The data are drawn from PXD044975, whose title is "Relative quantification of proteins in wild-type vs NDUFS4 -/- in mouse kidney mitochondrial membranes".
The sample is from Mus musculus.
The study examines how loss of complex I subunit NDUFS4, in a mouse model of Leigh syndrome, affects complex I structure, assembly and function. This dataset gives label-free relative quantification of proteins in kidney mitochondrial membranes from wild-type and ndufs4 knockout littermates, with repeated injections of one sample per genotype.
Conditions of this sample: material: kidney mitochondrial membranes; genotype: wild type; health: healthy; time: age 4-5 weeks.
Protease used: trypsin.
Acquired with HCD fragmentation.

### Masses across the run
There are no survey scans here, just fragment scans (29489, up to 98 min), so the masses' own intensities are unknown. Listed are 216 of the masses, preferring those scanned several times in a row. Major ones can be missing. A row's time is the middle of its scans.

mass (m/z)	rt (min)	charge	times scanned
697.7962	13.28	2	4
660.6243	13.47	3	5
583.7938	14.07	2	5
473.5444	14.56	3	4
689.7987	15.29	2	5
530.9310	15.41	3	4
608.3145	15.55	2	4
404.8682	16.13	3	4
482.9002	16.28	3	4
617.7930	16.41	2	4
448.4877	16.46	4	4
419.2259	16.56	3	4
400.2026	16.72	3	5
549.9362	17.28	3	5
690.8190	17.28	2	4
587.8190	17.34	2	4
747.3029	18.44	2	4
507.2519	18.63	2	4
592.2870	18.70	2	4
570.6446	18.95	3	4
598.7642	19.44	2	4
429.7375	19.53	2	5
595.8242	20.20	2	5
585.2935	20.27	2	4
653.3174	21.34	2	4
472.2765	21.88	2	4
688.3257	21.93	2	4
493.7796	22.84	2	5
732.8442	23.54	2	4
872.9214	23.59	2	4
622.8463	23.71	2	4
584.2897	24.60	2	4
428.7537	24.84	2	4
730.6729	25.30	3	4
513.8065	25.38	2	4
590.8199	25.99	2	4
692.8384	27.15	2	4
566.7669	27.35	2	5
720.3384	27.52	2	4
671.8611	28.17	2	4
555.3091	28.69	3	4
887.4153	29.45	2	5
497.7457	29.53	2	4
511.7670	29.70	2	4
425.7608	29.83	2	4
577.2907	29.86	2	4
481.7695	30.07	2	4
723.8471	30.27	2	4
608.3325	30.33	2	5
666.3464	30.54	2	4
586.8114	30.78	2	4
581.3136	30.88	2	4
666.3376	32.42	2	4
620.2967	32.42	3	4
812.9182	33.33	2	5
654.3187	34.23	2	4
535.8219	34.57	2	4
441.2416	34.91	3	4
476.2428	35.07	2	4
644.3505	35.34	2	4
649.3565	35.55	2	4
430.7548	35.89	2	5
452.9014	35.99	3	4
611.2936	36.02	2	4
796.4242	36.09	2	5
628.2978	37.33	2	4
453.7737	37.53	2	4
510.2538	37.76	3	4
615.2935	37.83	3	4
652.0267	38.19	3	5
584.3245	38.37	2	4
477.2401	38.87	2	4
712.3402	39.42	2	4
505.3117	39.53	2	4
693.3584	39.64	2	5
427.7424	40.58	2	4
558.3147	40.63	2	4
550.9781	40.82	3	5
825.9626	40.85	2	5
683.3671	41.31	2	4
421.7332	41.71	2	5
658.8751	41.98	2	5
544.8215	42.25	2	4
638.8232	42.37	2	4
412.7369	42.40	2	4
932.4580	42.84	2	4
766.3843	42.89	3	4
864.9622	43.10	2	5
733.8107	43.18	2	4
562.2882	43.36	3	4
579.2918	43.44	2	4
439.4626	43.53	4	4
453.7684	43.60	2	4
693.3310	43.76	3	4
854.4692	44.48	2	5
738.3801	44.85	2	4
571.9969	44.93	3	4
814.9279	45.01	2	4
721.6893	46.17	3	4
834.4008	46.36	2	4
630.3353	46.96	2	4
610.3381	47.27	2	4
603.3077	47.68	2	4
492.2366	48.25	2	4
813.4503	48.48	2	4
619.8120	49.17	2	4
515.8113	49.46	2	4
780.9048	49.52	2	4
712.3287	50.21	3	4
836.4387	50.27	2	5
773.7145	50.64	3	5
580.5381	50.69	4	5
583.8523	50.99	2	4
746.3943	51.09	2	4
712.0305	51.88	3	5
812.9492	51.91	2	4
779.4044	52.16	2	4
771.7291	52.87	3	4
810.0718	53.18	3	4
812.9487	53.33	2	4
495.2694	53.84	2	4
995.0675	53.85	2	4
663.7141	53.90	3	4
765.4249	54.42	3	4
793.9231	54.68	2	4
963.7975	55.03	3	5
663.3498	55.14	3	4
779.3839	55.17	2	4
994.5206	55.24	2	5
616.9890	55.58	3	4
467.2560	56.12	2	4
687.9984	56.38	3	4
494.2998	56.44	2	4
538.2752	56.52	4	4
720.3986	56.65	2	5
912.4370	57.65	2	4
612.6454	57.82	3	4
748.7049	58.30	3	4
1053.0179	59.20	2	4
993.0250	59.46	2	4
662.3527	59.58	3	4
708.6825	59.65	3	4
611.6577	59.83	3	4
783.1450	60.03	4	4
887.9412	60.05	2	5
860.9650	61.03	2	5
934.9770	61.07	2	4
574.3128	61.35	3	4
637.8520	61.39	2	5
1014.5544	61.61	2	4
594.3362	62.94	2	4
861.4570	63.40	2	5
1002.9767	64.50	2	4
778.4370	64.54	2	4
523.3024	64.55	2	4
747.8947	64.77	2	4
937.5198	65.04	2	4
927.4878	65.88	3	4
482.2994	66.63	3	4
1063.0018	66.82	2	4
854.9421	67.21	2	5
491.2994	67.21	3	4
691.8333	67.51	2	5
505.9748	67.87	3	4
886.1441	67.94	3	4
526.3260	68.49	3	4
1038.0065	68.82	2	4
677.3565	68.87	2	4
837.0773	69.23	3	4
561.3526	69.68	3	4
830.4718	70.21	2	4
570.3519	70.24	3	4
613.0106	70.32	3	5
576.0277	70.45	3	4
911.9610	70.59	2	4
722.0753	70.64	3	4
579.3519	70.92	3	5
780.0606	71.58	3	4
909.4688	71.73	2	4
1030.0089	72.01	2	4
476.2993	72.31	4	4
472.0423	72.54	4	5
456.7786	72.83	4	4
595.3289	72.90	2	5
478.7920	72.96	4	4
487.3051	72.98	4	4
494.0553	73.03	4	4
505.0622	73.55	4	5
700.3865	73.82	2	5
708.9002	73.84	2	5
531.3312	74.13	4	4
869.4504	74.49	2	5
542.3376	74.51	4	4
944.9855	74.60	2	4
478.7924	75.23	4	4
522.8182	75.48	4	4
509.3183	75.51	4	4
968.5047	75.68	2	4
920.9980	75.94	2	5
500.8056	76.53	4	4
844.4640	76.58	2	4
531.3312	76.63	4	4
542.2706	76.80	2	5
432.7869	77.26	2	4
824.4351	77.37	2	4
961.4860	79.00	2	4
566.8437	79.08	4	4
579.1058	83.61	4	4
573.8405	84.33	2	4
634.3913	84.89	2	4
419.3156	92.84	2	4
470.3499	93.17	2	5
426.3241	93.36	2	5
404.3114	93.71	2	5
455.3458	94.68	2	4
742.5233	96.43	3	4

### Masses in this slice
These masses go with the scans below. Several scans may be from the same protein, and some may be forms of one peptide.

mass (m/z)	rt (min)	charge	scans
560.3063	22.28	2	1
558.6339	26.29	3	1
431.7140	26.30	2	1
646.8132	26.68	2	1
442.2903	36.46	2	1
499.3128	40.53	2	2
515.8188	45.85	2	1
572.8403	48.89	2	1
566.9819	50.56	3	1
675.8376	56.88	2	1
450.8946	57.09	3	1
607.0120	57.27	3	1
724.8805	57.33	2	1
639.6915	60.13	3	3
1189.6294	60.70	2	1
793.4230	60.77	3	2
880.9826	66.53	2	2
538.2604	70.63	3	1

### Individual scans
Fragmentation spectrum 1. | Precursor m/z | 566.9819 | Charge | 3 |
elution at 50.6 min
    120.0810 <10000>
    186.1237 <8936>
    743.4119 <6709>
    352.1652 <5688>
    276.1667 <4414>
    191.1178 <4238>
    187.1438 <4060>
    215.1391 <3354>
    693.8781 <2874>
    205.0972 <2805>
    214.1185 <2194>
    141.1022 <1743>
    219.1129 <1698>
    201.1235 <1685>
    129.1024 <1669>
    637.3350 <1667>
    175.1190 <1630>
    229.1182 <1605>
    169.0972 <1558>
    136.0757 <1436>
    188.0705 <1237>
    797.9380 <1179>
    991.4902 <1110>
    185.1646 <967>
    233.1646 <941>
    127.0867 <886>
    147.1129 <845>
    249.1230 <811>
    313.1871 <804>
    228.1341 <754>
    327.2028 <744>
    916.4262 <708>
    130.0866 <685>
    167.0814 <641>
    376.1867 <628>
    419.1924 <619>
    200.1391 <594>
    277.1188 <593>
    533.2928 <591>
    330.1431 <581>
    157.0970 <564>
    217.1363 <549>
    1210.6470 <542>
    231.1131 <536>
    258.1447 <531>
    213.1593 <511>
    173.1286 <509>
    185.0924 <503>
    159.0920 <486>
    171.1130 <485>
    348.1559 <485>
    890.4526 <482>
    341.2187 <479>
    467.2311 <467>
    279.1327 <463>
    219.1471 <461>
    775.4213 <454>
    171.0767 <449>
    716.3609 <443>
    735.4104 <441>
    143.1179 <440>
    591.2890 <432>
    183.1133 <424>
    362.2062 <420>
Leading candidate: NVVINLIGREWETR, probability 0.99
Fragment matches: 159.0920 is imm W | 175.1190 is y1 | 186.1237 is a2 | 214.1185 is b2 | 276.1667 is y2 | 313.1871 is b3 | 327.2028 is int. VIN | 341.2187 is int. INL | 467.2311 is y7(2+) | 591.2890 is y4 | 637.3350 is y10(2+) | 693.8781 is y11(2+) | 743.4119 is y12(2+) | 916.4262 is y7-NH3

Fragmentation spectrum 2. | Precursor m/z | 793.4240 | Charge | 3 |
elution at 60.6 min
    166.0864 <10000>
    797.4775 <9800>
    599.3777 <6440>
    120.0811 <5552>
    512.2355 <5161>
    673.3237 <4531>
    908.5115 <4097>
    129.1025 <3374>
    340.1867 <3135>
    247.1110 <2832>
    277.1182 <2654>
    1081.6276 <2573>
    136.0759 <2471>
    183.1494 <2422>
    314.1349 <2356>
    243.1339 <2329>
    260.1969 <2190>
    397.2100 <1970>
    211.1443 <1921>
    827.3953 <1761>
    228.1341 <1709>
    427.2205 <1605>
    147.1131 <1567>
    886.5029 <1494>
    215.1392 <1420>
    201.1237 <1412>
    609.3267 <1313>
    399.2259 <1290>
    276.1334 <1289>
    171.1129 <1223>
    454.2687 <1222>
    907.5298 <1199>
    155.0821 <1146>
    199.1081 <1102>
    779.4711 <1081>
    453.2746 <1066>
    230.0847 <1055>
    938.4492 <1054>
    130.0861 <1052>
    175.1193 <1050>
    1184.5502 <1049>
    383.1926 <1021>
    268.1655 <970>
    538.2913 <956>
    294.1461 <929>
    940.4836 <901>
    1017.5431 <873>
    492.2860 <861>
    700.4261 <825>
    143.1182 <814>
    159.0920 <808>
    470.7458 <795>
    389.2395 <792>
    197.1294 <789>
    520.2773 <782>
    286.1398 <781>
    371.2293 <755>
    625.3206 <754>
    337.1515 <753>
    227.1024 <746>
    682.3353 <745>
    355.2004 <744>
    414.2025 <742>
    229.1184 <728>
Leading candidate: VM(ox)PTDLPGLEDLGVQPTPLELK, probability 0.99
Fragment matches: 129.1025 is y1-H2O | 130.0861 is y1-NH3 | 147.1131 is y1 | 247.1110 is b2 | 260.1969 is y2 | 268.1655 is int. LPG | 286.1398 is int. DLG | 314.1349 is int. PTD | 340.1867 is int. PLE | 371.2293 is y3-H2O | 383.1926 is int. DLPG | 389.2395 is y3 | 397.2100 is int. PGLE | 427.2205 is int. PTDL | 453.2746 is int. PLEL | 454.2687 is y8-H2O(2+) | 512.2355 is int. PGLED | 538.2913 is int. PTPLE | 599.3777 is y5 | 609.3267 is b6-CH4SO | 625.3206 is int. PGLEDL | 673.3237 is b6 | 700.4261 is y6 | 779.4711 is y7-H2O | 797.4775 is y7 | 827.3953 is b8 | 907.5298 is y8-H2O | 908.5115 is y8-NH3 | 940.4836 is b9 | 1081.6276 is y10 | 1184.5502 is b11

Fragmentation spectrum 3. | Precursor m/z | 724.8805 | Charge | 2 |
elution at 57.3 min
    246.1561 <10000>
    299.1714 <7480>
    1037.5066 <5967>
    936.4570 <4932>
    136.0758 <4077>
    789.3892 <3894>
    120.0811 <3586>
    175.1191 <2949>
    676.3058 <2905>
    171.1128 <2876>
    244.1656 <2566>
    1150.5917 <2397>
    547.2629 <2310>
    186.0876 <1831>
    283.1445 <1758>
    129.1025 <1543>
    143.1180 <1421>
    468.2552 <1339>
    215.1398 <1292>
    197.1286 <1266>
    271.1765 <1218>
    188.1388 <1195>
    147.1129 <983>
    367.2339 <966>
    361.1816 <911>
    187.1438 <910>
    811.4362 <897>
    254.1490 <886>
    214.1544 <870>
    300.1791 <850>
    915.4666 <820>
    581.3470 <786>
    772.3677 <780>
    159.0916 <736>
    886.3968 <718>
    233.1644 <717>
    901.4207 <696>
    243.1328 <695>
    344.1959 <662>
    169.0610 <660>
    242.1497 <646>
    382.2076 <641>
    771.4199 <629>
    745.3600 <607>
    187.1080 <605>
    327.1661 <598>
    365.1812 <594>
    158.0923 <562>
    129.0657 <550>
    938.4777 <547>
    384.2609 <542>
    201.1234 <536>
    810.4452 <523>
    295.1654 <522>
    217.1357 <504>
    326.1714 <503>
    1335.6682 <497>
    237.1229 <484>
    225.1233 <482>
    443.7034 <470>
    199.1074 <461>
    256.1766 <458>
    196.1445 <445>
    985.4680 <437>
Leading candidate: LGQLTFLEWDAR, probability 0.99
Fragment matches: 120.0811 is imm F | 143.1180 is a2 | 158.0923 is y1-NH3 | 159.0916 is imm W | 171.1128 is b2 | 175.1191 is y1 | 186.0876 is int. GQ | 187.1438 is int. LT-CO | 197.1286 is int. LT-H2O | 214.1544 is int. QL-CO | 215.1398 is int. LT | 225.1233 is int. LE-H2O | 242.1497 is int. QL | 243.1328 is int. LE | 246.1561 is y2 | 271.1765 is a3 | 299.1714 is b3 | 361.1816 is y3 | 547.2629 is y4 | 676.3058 is y5 | 772.3677 is y6-NH3 | 789.3892 is y6 | 936.4570 is y7 | 1037.5066 is y8 | 1150.5917 is y9 | 1335.6682 is y11

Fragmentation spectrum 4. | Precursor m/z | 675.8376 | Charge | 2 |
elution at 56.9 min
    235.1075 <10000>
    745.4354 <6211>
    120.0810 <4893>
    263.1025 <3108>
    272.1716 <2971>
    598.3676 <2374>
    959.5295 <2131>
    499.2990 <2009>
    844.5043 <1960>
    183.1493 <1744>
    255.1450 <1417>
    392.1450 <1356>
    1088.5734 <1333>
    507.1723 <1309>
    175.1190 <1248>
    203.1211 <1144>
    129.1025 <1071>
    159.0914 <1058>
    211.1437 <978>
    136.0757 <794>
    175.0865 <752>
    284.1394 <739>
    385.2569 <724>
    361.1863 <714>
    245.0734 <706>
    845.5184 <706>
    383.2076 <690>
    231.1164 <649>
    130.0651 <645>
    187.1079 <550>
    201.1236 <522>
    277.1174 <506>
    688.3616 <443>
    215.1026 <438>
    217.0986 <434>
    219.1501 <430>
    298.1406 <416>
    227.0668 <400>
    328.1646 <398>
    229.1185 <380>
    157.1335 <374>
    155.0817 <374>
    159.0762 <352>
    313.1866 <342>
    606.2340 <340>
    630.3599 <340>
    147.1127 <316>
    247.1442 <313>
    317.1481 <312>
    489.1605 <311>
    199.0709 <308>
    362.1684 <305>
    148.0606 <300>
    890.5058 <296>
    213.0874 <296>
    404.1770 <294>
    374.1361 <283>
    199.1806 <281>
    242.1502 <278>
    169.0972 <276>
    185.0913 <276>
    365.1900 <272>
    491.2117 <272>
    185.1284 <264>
Leading candidate: DFEDVFVNIPR, probability 0.99
Fragment matches: 120.0810 is imm F | 175.1190 is y1 | 183.1493 is int. IP-CO | 187.1079 is int. DV-CO | 211.1437 is int. IP | 215.1026 is int. DV | 219.1501 is int. VF-CO | 235.1075 is a2 | 247.1442 is int. VF | 255.1450 is y2-NH3 | 263.1025 is b2 | 272.1716 is y2 | 277.1174 is int. FE | 361.1863 is int. FVN | 362.1684 is int. DVF | 374.1361 is b3-H2O | 385.2569 is y3 | 392.1450 is b3 | 489.1605 is b4-H2O | 491.2117 is int. FEDV | 499.2990 is y4 | 507.1723 is b4 | 598.3676 is y5 | 745.4354 is y6 | 844.5043 is y7 | 959.5295 is y8 | 1088.5734 is y9

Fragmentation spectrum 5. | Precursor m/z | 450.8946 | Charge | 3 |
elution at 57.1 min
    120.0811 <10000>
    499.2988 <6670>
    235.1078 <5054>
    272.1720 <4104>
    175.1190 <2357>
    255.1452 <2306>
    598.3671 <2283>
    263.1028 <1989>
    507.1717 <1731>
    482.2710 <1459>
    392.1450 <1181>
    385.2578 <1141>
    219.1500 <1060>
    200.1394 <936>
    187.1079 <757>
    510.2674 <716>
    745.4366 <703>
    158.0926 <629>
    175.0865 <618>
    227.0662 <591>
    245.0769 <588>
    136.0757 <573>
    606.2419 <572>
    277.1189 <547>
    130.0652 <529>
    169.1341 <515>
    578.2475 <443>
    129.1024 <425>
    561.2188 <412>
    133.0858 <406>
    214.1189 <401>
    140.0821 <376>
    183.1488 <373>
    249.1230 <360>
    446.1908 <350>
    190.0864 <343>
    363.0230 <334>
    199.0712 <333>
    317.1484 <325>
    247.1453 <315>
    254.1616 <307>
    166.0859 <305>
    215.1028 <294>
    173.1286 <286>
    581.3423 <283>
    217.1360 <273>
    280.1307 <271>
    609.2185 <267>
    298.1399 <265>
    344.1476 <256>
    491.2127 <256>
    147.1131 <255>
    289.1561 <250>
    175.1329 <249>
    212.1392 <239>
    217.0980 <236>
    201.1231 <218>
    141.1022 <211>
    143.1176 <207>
The same neutral mass as scan 4, in a different charge state and at about the same time. Shared peaks include scan 4's b3, b4, y1, y2, y3, y4, y5 and y6.
Leading candidate: DFEDVFVNIPR, probability 0.99
Fragment matches: 120.0811 is imm F | 158.0926 is y1-NH3 | 175.1190 is y1 | 187.1079 is int. DV-CO | 214.1189 is int. VN | 215.1028 is int. DV | 219.1500 is int. VF-CO | 227.0662 is int. ED-H2O | 235.1078 is a2 | 245.0769 is int. ED | 247.1453 is int. VF | 249.1230 is int. FE-CO | 254.1616 is y2-H2O | 255.1452 is y2-NH3 | 263.1028 is b2 | 272.1720 is y2 | 277.1189 is int. FE | 344.1476 is int. EDV | 385.2578 is y3 | 392.1450 is b3 | 482.2710 is y4-NH3 | 491.2127 is int. FEDV | 499.2988 is y4 | 507.1717 is b4 | 578.2475 is a5 | 581.3423 is y5-NH3 | 598.3671 is y5 | 606.2419 is b5 | 745.4366 is y6

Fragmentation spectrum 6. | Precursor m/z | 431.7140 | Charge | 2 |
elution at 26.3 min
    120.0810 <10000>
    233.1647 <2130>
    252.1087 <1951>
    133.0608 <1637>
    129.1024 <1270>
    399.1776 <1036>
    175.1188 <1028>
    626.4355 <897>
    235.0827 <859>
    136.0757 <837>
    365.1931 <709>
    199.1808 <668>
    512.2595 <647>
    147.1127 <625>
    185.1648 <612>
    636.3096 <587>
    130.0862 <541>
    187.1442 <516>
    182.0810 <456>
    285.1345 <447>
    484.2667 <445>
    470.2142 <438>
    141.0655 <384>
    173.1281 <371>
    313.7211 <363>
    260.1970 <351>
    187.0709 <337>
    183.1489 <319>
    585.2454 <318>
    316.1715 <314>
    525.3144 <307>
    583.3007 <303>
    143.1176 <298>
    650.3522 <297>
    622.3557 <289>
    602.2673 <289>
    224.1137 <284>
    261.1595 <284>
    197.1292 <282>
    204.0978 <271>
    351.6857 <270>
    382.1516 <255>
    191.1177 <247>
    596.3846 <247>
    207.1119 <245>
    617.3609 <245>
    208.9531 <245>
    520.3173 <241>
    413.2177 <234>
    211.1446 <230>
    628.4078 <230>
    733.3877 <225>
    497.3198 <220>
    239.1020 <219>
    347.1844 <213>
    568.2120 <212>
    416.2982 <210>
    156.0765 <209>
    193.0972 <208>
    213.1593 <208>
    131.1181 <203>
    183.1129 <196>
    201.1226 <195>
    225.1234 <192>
Leading candidate: no peptide assigned

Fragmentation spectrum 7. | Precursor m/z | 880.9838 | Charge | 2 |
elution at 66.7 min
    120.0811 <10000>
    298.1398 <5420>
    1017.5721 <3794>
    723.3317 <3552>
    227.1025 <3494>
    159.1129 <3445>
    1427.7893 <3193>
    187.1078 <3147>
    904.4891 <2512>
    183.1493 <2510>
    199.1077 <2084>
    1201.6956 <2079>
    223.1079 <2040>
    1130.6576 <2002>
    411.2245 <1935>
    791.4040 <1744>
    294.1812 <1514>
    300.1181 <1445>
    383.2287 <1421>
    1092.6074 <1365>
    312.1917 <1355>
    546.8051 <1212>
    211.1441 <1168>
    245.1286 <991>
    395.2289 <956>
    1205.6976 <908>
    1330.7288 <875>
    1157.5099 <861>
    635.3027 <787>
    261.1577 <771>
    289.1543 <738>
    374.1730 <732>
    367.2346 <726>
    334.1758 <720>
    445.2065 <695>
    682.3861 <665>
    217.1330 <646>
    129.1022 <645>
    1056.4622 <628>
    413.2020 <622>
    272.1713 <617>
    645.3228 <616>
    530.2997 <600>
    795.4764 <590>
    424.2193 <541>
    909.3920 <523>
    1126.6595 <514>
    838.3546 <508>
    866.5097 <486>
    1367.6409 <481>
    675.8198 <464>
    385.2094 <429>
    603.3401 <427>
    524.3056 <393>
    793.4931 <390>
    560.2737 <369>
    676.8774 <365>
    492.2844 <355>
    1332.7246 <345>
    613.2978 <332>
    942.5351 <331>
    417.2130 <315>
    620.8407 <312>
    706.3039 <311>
Leading candidate: SVFPEAIIIRPSDIFG, probability 0.99
Fragment matches: 120.0811 is imm F | 159.1129 is a2 | 187.1078 is b2 | 199.1077 is int. PE-CO | 217.1330 is int. FP-CO | 223.1079 is y2 | 227.1025 is int. PE | 245.1286 is int. FP | 261.1577 is int. IF | 298.1398 is int. PEA | 300.1181 is int. PSD | 334.1758 is b3 | 374.1730 is int. FPE | 411.2245 is int. PEAI | 413.2020 is int. PSDI | 445.2065 is int. FPEA | 524.3056 is int. PEAII | 560.2737 is b5 | 613.2978 is b6-H2O | 635.3027 is y6 | 791.4040 is y7 | 904.4891 is y8 | 1017.5721 is y9 | 1126.6595 is b10 | 1130.6576 is y10 | 1201.6956 is y11 | 1205.6976 is b11-H2O | 1330.7288 is y12 | 1427.7893 is y13

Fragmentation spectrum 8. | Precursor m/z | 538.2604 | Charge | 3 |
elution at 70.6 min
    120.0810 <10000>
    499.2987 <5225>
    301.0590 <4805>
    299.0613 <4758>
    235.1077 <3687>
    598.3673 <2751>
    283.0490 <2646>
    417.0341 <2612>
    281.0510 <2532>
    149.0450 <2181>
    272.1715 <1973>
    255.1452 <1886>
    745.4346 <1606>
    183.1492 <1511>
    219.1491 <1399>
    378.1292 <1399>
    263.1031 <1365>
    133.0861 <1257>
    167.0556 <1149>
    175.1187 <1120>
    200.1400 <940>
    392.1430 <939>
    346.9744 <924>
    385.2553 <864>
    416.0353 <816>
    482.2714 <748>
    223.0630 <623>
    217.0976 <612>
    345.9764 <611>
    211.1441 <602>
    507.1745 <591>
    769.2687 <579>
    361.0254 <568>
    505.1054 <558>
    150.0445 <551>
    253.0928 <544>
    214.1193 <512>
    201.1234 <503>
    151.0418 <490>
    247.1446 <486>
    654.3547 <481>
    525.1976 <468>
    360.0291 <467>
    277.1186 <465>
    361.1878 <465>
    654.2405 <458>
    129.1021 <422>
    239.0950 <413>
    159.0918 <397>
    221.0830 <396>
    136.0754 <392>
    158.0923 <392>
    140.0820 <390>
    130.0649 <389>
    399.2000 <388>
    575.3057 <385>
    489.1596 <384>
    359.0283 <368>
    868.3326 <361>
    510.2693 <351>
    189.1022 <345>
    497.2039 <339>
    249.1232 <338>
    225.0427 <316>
Against scan 5, the neutral mass is about 262.10 Da heavier. Shared peaks include that scan's y1, y2, y3, y4, y5 and y6. Moved by the same mass: scan 5's b2 to 525.1976 (b4 here), b3 to 654.2405 (b5 here), b4 to 769.2687 (b6 here), b5 to 868.3326 (b7 here).
Leading candidate: N(deam)FDFEDVFVNIPR, probability 0.98
Fragment matches: 120.0810 is imm F | 158.0923 is y1-NH3 | 175.1187 is y1 | 183.1492 is int. IP-CO | 211.1441 is int. IP | 214.1193 is int. VN | 219.1491 is int. VF-CO | 235.1077 is a2 | 247.1446 is int. VF | 249.1232 is int. FE-CO | 255.1452 is y2-NH3 | 263.1031 is b2 | 272.1715 is y2 | 277.1186 is int. FE | 361.1878 is int. FVN | 378.1292 is b3 | 385.2553 is y3 | 392.1430 is int. DFE | 482.2714 is y4-NH3 | 497.2039 is a4 | 499.2987 is y4 | 507.1745 is int. DFED | 525.1976 is b4 | 598.3673 is y5 | 654.2405 is b5 | 745.4346 is y6 | 769.2687 is b6 | 868.3326 is b7

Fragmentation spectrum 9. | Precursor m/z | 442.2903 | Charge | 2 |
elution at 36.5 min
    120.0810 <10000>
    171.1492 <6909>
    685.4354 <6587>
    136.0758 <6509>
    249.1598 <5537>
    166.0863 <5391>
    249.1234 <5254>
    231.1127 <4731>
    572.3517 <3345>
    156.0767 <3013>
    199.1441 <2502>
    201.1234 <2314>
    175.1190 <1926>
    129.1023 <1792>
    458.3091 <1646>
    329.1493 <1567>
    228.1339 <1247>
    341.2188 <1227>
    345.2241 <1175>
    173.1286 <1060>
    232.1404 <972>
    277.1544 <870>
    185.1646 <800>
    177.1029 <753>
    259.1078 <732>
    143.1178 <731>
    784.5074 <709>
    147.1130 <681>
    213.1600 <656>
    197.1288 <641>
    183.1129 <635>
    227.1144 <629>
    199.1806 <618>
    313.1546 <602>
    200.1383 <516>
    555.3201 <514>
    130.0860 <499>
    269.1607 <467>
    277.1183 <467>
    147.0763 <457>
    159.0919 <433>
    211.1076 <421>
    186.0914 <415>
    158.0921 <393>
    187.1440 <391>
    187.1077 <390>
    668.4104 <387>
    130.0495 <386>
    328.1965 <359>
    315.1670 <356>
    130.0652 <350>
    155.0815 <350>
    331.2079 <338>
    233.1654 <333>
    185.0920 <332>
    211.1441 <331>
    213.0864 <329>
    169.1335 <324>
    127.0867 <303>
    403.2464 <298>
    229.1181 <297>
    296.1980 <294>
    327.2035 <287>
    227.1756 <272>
Leading candidate: VVINLIGR, probability 0.99
Fragment matches: 158.0921 is y1-NH3 | 171.1492 is a2 | 175.1190 is y1 | 199.1441 is b2 | 232.1404 is y2 | 327.2035 is int. VIN | 328.1965 is y3-NH3 | 341.2188 is int. INL | 345.2241 is y3 | 458.3091 is y4 | 555.3201 is y5-NH3 | 572.3517 is y5 | 668.4104 is y6-NH3 | 685.4354 is y6 | 784.5074 is y7

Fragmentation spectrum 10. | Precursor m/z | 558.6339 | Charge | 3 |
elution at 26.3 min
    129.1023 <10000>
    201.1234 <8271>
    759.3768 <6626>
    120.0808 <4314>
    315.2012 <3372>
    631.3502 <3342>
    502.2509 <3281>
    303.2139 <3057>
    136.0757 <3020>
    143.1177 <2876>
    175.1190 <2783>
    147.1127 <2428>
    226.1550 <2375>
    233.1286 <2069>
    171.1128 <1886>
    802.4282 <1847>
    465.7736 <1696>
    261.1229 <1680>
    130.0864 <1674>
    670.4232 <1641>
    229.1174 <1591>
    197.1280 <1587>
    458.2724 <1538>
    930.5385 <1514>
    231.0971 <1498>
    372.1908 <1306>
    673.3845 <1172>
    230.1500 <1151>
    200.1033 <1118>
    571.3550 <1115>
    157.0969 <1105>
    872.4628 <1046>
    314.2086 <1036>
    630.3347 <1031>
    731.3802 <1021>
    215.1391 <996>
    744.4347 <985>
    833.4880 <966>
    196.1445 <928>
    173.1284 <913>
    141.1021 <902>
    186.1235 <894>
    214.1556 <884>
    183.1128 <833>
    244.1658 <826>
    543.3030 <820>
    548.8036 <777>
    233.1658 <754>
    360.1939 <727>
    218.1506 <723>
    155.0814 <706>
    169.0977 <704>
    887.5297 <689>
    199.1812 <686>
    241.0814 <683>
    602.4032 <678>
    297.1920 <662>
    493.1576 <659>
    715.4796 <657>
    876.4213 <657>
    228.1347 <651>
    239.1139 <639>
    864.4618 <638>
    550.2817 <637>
Leading candidate: RWLSSEIEETKPAK, probability 0.99
Fragment matches: 129.1023 is y1-H2O | 130.0864 is y1-NH3 | 147.1127 is y1 | 201.1234 is y2-NH3 | 218.1506 is y2 | 297.1920 is y3-H2O | 315.2012 is y3 | 543.3030 is b4 | 630.3347 is b5 | 673.3845 is y6 | 731.3802 is a6 | 759.3768 is b6 | 802.4282 is y7 | 872.4628 is b7

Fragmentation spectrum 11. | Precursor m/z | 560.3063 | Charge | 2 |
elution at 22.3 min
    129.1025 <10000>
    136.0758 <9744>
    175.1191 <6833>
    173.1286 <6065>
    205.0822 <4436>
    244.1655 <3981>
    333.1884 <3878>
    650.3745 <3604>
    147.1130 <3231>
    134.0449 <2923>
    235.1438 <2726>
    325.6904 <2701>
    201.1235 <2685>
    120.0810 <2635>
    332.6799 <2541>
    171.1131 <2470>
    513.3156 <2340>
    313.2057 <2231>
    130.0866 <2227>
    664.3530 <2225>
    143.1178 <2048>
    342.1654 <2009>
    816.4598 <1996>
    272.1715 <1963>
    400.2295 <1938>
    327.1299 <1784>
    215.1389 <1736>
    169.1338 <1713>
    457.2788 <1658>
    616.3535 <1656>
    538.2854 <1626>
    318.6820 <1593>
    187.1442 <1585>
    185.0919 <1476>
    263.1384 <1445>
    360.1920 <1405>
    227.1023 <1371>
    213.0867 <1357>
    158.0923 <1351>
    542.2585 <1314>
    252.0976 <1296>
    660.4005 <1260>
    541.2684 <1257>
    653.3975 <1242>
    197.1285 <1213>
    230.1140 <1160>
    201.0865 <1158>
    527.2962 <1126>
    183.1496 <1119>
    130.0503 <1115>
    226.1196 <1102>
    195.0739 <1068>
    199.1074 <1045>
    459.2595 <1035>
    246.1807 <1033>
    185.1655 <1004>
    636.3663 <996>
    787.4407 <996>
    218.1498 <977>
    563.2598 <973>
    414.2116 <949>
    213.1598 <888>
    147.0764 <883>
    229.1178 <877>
Leading candidate: TVKQPVYVAD, probability 0.85; something else, probability 0.15
Fragment matches: 134.0449 is y1 | 136.0758 is imm Y | 173.1286 is a2 | 201.1235 is b2 | 205.0822 is y2 | 360.1920 is int. PVY | 457.2788 is b4 | 459.2595 is int. PVYV | 636.3663 is b6-NH3 | 653.3975 is b6 | 816.4598 is b7

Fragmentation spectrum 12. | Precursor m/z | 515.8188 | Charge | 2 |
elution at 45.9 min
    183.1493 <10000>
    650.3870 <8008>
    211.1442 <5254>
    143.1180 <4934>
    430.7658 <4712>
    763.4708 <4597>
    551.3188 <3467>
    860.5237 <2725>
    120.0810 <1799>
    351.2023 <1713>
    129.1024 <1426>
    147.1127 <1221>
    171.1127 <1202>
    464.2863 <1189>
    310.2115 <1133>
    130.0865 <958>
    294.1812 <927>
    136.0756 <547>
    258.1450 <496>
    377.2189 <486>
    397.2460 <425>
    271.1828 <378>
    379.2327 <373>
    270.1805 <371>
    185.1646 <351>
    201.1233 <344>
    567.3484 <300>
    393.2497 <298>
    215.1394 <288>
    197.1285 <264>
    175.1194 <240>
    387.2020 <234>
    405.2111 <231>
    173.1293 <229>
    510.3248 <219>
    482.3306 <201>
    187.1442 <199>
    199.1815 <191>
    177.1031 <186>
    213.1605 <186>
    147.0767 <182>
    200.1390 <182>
Leading candidate: AVPLVSLGFK, probability 0.99
Fragment matches: 120.0810 is imm F | 129.1024 is y1-H2O | 130.0865 is y1-NH3 | 143.1180 is a2 | 147.1127 is y1 | 171.1127 is b2 | 173.1293 is int. SL-CO | 183.1493 is int. PL-CO | 185.1646 is int. LV-CO | 197.1285 is int. VP | 201.1233 is int. SL | 211.1442 is int. PL | 213.1605 is int. LV | 258.1450 is int. SLG | 294.1812 is y2 | 310.2115 is int. VPL | 351.2023 is y3 | 397.2460 is int. PLVS | 405.2111 is int. SLGF | 430.7658 is y8(2+) | 464.2863 is y4 | 510.3248 is int. PLVSL | 551.3188 is y5 | 567.3484 is b6 | 650.3870 is y6 | 763.4708 is y7 | 860.5237 is y8

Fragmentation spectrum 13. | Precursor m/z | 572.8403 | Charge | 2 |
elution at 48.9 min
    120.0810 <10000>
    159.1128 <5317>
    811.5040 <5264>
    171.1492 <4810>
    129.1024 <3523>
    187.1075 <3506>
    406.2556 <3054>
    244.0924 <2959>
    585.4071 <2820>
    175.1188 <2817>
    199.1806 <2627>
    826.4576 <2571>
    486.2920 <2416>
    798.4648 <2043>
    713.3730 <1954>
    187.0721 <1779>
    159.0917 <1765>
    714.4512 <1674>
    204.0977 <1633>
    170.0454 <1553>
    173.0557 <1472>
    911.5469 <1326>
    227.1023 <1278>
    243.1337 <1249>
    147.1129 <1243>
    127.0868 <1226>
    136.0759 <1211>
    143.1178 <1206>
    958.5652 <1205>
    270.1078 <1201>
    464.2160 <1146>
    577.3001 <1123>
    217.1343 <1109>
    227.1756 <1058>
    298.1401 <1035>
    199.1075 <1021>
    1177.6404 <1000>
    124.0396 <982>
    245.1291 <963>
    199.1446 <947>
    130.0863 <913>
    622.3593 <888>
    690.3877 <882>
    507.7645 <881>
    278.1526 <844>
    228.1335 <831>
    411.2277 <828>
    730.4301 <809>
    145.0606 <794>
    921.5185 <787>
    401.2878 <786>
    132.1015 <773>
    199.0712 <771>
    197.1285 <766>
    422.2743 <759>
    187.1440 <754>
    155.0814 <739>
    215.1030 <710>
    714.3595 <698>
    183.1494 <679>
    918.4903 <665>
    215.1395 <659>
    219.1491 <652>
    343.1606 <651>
Compared with scan 7, this peptide measures about 616.29 Da lighter. Shared peaks include scan 7's b2. Shifted by that mass: that scan's y7 to 175.1188 (y1 here), y9 to 401.2878 (y3 here), y11 to 585.4071 (y5 here), y12 to 714.4512 (y6 here), y13 to 811.5040 (y7 here).
Leading candidate: SVFPEAIIIR, probability 0.99
Fragment matches: 120.0810 is imm F | 159.1128 is a2 | 175.1188 is y1 | 187.1075 is b2 | 298.1401 is int. PEA | 401.2878 is y3 | 406.2556 is y7(2+) | 585.4071 is y5 | 714.4512 is y6 | 811.5040 is y7 | 958.5652 is y8

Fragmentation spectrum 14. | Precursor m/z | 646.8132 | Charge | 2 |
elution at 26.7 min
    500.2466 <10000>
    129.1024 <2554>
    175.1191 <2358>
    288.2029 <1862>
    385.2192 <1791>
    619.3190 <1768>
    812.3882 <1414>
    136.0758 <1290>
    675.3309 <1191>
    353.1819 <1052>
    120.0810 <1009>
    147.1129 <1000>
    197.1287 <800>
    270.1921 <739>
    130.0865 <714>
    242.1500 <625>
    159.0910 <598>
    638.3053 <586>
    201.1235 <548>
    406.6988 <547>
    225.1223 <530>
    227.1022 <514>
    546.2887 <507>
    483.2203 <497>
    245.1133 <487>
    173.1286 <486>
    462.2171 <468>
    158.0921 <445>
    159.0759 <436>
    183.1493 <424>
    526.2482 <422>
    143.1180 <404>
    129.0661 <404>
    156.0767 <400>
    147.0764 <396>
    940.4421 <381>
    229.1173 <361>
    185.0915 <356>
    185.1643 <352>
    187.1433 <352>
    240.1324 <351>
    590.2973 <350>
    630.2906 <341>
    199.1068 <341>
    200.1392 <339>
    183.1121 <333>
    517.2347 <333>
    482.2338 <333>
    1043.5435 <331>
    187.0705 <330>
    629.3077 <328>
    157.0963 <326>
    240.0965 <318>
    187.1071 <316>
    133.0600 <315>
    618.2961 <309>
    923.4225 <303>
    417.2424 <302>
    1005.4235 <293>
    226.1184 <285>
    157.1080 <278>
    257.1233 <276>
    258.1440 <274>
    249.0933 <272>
Leading candidate: (pyro)-QLQQHEEELR, probability 0.99
Fragment matches: 157.1080 is y1-H2O | 158.0921 is y1-NH3 | 175.1191 is y1 | 197.1287 is a2 | 225.1223 is b2 | 270.1921 is y2-H2O | 288.2029 is y2 | 353.1819 is b3 | 406.6988 is y6(2+) | 417.2424 is y3 | 462.2171 is y7-NH3(2+) | 526.2482 is y8-NH3(2+) | 546.2887 is y4 | 618.2961 is b5 | 638.3053 is parent-NH3(2+) | 675.3309 is y5 | 812.3882 is y6 | 923.4225 is y7-NH3 | 940.4421 is y7 | 1005.4235 is b8

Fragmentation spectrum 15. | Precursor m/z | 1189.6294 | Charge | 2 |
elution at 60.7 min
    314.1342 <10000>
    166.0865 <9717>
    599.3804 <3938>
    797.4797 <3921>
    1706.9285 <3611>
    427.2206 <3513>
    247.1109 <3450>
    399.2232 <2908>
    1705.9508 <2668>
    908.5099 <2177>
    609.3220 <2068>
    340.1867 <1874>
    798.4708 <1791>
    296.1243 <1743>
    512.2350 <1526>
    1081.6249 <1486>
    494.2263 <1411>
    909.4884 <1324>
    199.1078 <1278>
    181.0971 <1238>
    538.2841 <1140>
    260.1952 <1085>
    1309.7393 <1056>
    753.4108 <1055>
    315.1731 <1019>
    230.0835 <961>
The same neutral mass as scan 2, at another charge and at about the same time. The peaks in common include scan 2's b2, y2, y5, y7 and y10.
Leading candidate: VM(ox)PTDLPGLEDLGVQPTPLELK, probability 0.90
Fragment matches: 247.1109 is b2 | 260.1952 is y2 | 296.1243 is int. PTD-H2O | 314.1342 is int. PTD | 340.1867 is int. PLE | 427.2206 is int. PTDL | 512.2350 is int. PGLED | 599.3804 is y5 | 609.3220 is b6-CH4SO | 797.4797 is y7 | 908.5099 is y8-NH3 | 1081.6249 is y10 | 1309.7393 is y12 | 1705.9508 is y16

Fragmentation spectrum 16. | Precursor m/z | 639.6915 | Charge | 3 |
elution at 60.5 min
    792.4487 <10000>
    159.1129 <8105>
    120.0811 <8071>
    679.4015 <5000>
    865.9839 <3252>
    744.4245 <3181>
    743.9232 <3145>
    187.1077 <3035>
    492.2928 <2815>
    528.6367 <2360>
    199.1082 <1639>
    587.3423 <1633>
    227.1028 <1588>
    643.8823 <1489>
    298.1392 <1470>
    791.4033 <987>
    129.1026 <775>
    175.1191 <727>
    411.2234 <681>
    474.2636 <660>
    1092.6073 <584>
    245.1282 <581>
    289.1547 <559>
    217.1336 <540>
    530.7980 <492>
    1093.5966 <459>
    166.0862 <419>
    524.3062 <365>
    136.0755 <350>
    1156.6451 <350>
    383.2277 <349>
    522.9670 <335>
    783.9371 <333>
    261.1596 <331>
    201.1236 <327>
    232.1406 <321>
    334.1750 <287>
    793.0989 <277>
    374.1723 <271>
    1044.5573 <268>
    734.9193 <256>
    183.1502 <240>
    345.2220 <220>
Relative to scan 7, this peptide measures about 156.10 Da heavier. Shared peaks include that scan's b2 and b3. Moved by the same mass: that scan's y6 to 791.4033 (y7 here).
Leading candidate: SVFPEAIIIRPSDIFGR, probability 0.99
Fragment matches: 120.0811 is imm F | 159.1129 is a2 | 175.1191 is y1 | 187.1077 is b2 | 199.1082 is int. PE-CO | 217.1336 is int. FP-CO | 227.1028 is int. PE | 232.1406 is y2 | 245.1282 is int. FP | 261.1596 is int. IF | 298.1392 is int. PEA | 334.1750 is b3 | 374.1723 is int. FPE | 411.2234 is int. PEAI | 492.2928 is y4 | 524.3062 is int. PEAII | 528.6367 is y14(3+) | 530.7980 is y9(2+) | 587.3423 is y10(2+) | 643.8823 is y11(2+) | 679.4015 is y12(2+) | 734.9193 is y13-H2O(2+) | 743.9232 is y13(2+) | 744.4245 is y13(2+) isotope | 783.9371 is y14-NH3(2+) | 791.4033 is y7 | 792.4487 is y14(2+) | 865.9839 is y15(2+) | 1156.6451 is y10-NH3

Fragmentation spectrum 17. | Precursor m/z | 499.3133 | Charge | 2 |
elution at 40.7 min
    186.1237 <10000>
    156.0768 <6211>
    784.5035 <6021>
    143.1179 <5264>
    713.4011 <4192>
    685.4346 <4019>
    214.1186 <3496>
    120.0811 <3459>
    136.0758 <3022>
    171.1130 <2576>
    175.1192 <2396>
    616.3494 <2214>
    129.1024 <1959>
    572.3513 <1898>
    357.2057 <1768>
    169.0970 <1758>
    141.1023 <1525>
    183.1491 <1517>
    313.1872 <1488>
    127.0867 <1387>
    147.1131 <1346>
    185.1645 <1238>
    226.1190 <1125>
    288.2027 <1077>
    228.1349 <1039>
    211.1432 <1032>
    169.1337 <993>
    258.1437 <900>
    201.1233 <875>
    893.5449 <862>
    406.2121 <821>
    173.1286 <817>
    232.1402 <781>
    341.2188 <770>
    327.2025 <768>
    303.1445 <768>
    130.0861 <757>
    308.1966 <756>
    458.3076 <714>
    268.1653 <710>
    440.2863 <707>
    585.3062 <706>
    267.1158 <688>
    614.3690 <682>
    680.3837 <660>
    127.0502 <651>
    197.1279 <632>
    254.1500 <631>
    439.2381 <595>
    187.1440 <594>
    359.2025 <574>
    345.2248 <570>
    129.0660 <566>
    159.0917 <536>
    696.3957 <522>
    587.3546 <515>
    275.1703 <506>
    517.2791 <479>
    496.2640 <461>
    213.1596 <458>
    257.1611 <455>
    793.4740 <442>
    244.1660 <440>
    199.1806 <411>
Relative to scan 9, the neutral mass is about 114.05 Da heavier. The peaks in common include scan 9's y1, y2, y3, y4, y5, y6 and y7. Moved by the same mass: that scan's b2 to 313.1872 (b3 here).
Leading candidate: NVVINLIGR, probability 0.99
Fragment matches: 175.1192 is y1 | 186.1237 is a2 | 214.1186 is b2 | 232.1402 is y2 | 313.1872 is b3 | 327.2025 is int. VIN | 341.2188 is int. INL | 345.2248 is y3 | 440.2863 is int. VINL | 458.3076 is y4 | 572.3513 is y5 | 685.4346 is y6 | 784.5035 is y7

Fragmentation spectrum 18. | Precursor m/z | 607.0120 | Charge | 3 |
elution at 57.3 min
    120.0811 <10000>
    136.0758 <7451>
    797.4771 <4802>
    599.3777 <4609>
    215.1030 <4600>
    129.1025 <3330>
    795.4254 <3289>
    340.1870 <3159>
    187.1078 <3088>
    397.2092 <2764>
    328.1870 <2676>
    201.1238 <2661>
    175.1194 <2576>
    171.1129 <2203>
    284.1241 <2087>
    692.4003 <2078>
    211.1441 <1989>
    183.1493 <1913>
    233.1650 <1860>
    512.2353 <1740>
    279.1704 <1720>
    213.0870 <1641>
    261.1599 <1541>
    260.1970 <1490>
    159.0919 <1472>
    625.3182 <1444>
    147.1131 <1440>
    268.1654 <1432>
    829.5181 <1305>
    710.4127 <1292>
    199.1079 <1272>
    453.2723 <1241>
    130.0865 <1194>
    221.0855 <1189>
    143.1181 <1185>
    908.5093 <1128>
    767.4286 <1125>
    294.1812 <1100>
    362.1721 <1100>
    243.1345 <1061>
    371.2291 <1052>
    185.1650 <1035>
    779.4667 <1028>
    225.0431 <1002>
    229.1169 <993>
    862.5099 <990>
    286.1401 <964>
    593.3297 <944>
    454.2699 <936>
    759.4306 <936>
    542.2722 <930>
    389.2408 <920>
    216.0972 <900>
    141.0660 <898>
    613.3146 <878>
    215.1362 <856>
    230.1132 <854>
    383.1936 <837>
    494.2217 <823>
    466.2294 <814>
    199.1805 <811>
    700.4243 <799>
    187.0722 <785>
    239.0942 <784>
Relative to scan 15, this peptide measures about 559.23 Da lighter. Shared peaks include that scan's y2, y5 and y7.
Leading candidate: LPGLEDLGVQPTPLELK, probability 0.99
Fragment matches: 129.1025 is y1-H2O | 130.0865 is y1-NH3 | 147.1131 is y1 | 183.1493 is a2 | 211.1441 is b2 | 260.1970 is y2 | 268.1654 is b3 | 286.1401 is int. DLG | 340.1870 is int. PLE | 371.2291 is y3-H2O | 389.2408 is y3 | 397.2092 is int. PGLE | 453.2723 is int. PLEL | 454.2699 is y8-H2O(2+) | 512.2353 is int. PGLED | 599.3777 is y5 | 625.3182 is b6 | 700.4243 is y6 | 767.4286 is y14-H2O(2+) | 779.4667 is y7-H2O | 795.4254 is b8 | 797.4771 is y7 | 908.5093 is y8-NH3

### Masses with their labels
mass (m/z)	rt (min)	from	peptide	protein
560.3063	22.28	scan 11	TVKQPVYVAD	Ndufa9
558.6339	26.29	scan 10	RWLSSEIEETKPAK	Ndufa9
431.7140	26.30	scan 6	not assigned	-
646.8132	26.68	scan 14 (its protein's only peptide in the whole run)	(pyro)-QLQQHEEELR	Mrps31 (rests on one peptide)
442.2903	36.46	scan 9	VVINLIGR	Ndufa9
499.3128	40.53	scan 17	NVVINLIGR	Ndufa9
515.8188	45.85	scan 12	AVPLVSLGFK	Ndufa9
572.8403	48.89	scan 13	SVFPEAIIIR	Ndufa9
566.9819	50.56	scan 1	NVVINLIGREWETR	Ndufa9
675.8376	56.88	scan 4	DFEDVFVNIPR	Ndufa9
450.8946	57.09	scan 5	DFEDVFVNIPR	Ndufa9
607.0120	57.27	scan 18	LPGLEDLGVQPTPLELK	Ndufa9
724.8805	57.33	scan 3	LGQLTFLEWDAR	Ndufa9
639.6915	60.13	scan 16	SVFPEAIIIRPSDIFGR	Ndufa9
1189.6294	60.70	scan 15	VM(ox)PTDLPGLEDLGVQPTPLELK	Ndufa9
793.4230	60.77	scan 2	VM(ox)PTDLPGLEDLGVQPTPLELK	Ndufa9
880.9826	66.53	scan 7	SVFPEAIIIRPSDIFG	Ndufa9
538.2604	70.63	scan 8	N(deam)FDFEDVFVNIPR	Ndufa9

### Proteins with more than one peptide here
- Scans 1, 2, 3, 4, 5, 7, 8, 9, 10, 11, 12, 13, 15, 16, 17 and 18: 14 peptides of NADH dehydrogenase [ubiquinone] 1 alpha subcomplex subunit 9, mitochondrial (Ndufa9, Q9DC69). These scans cover residues 100-111, 124-150, 193-209, 225-244, 327-348 and 360-373 of its 377 residues.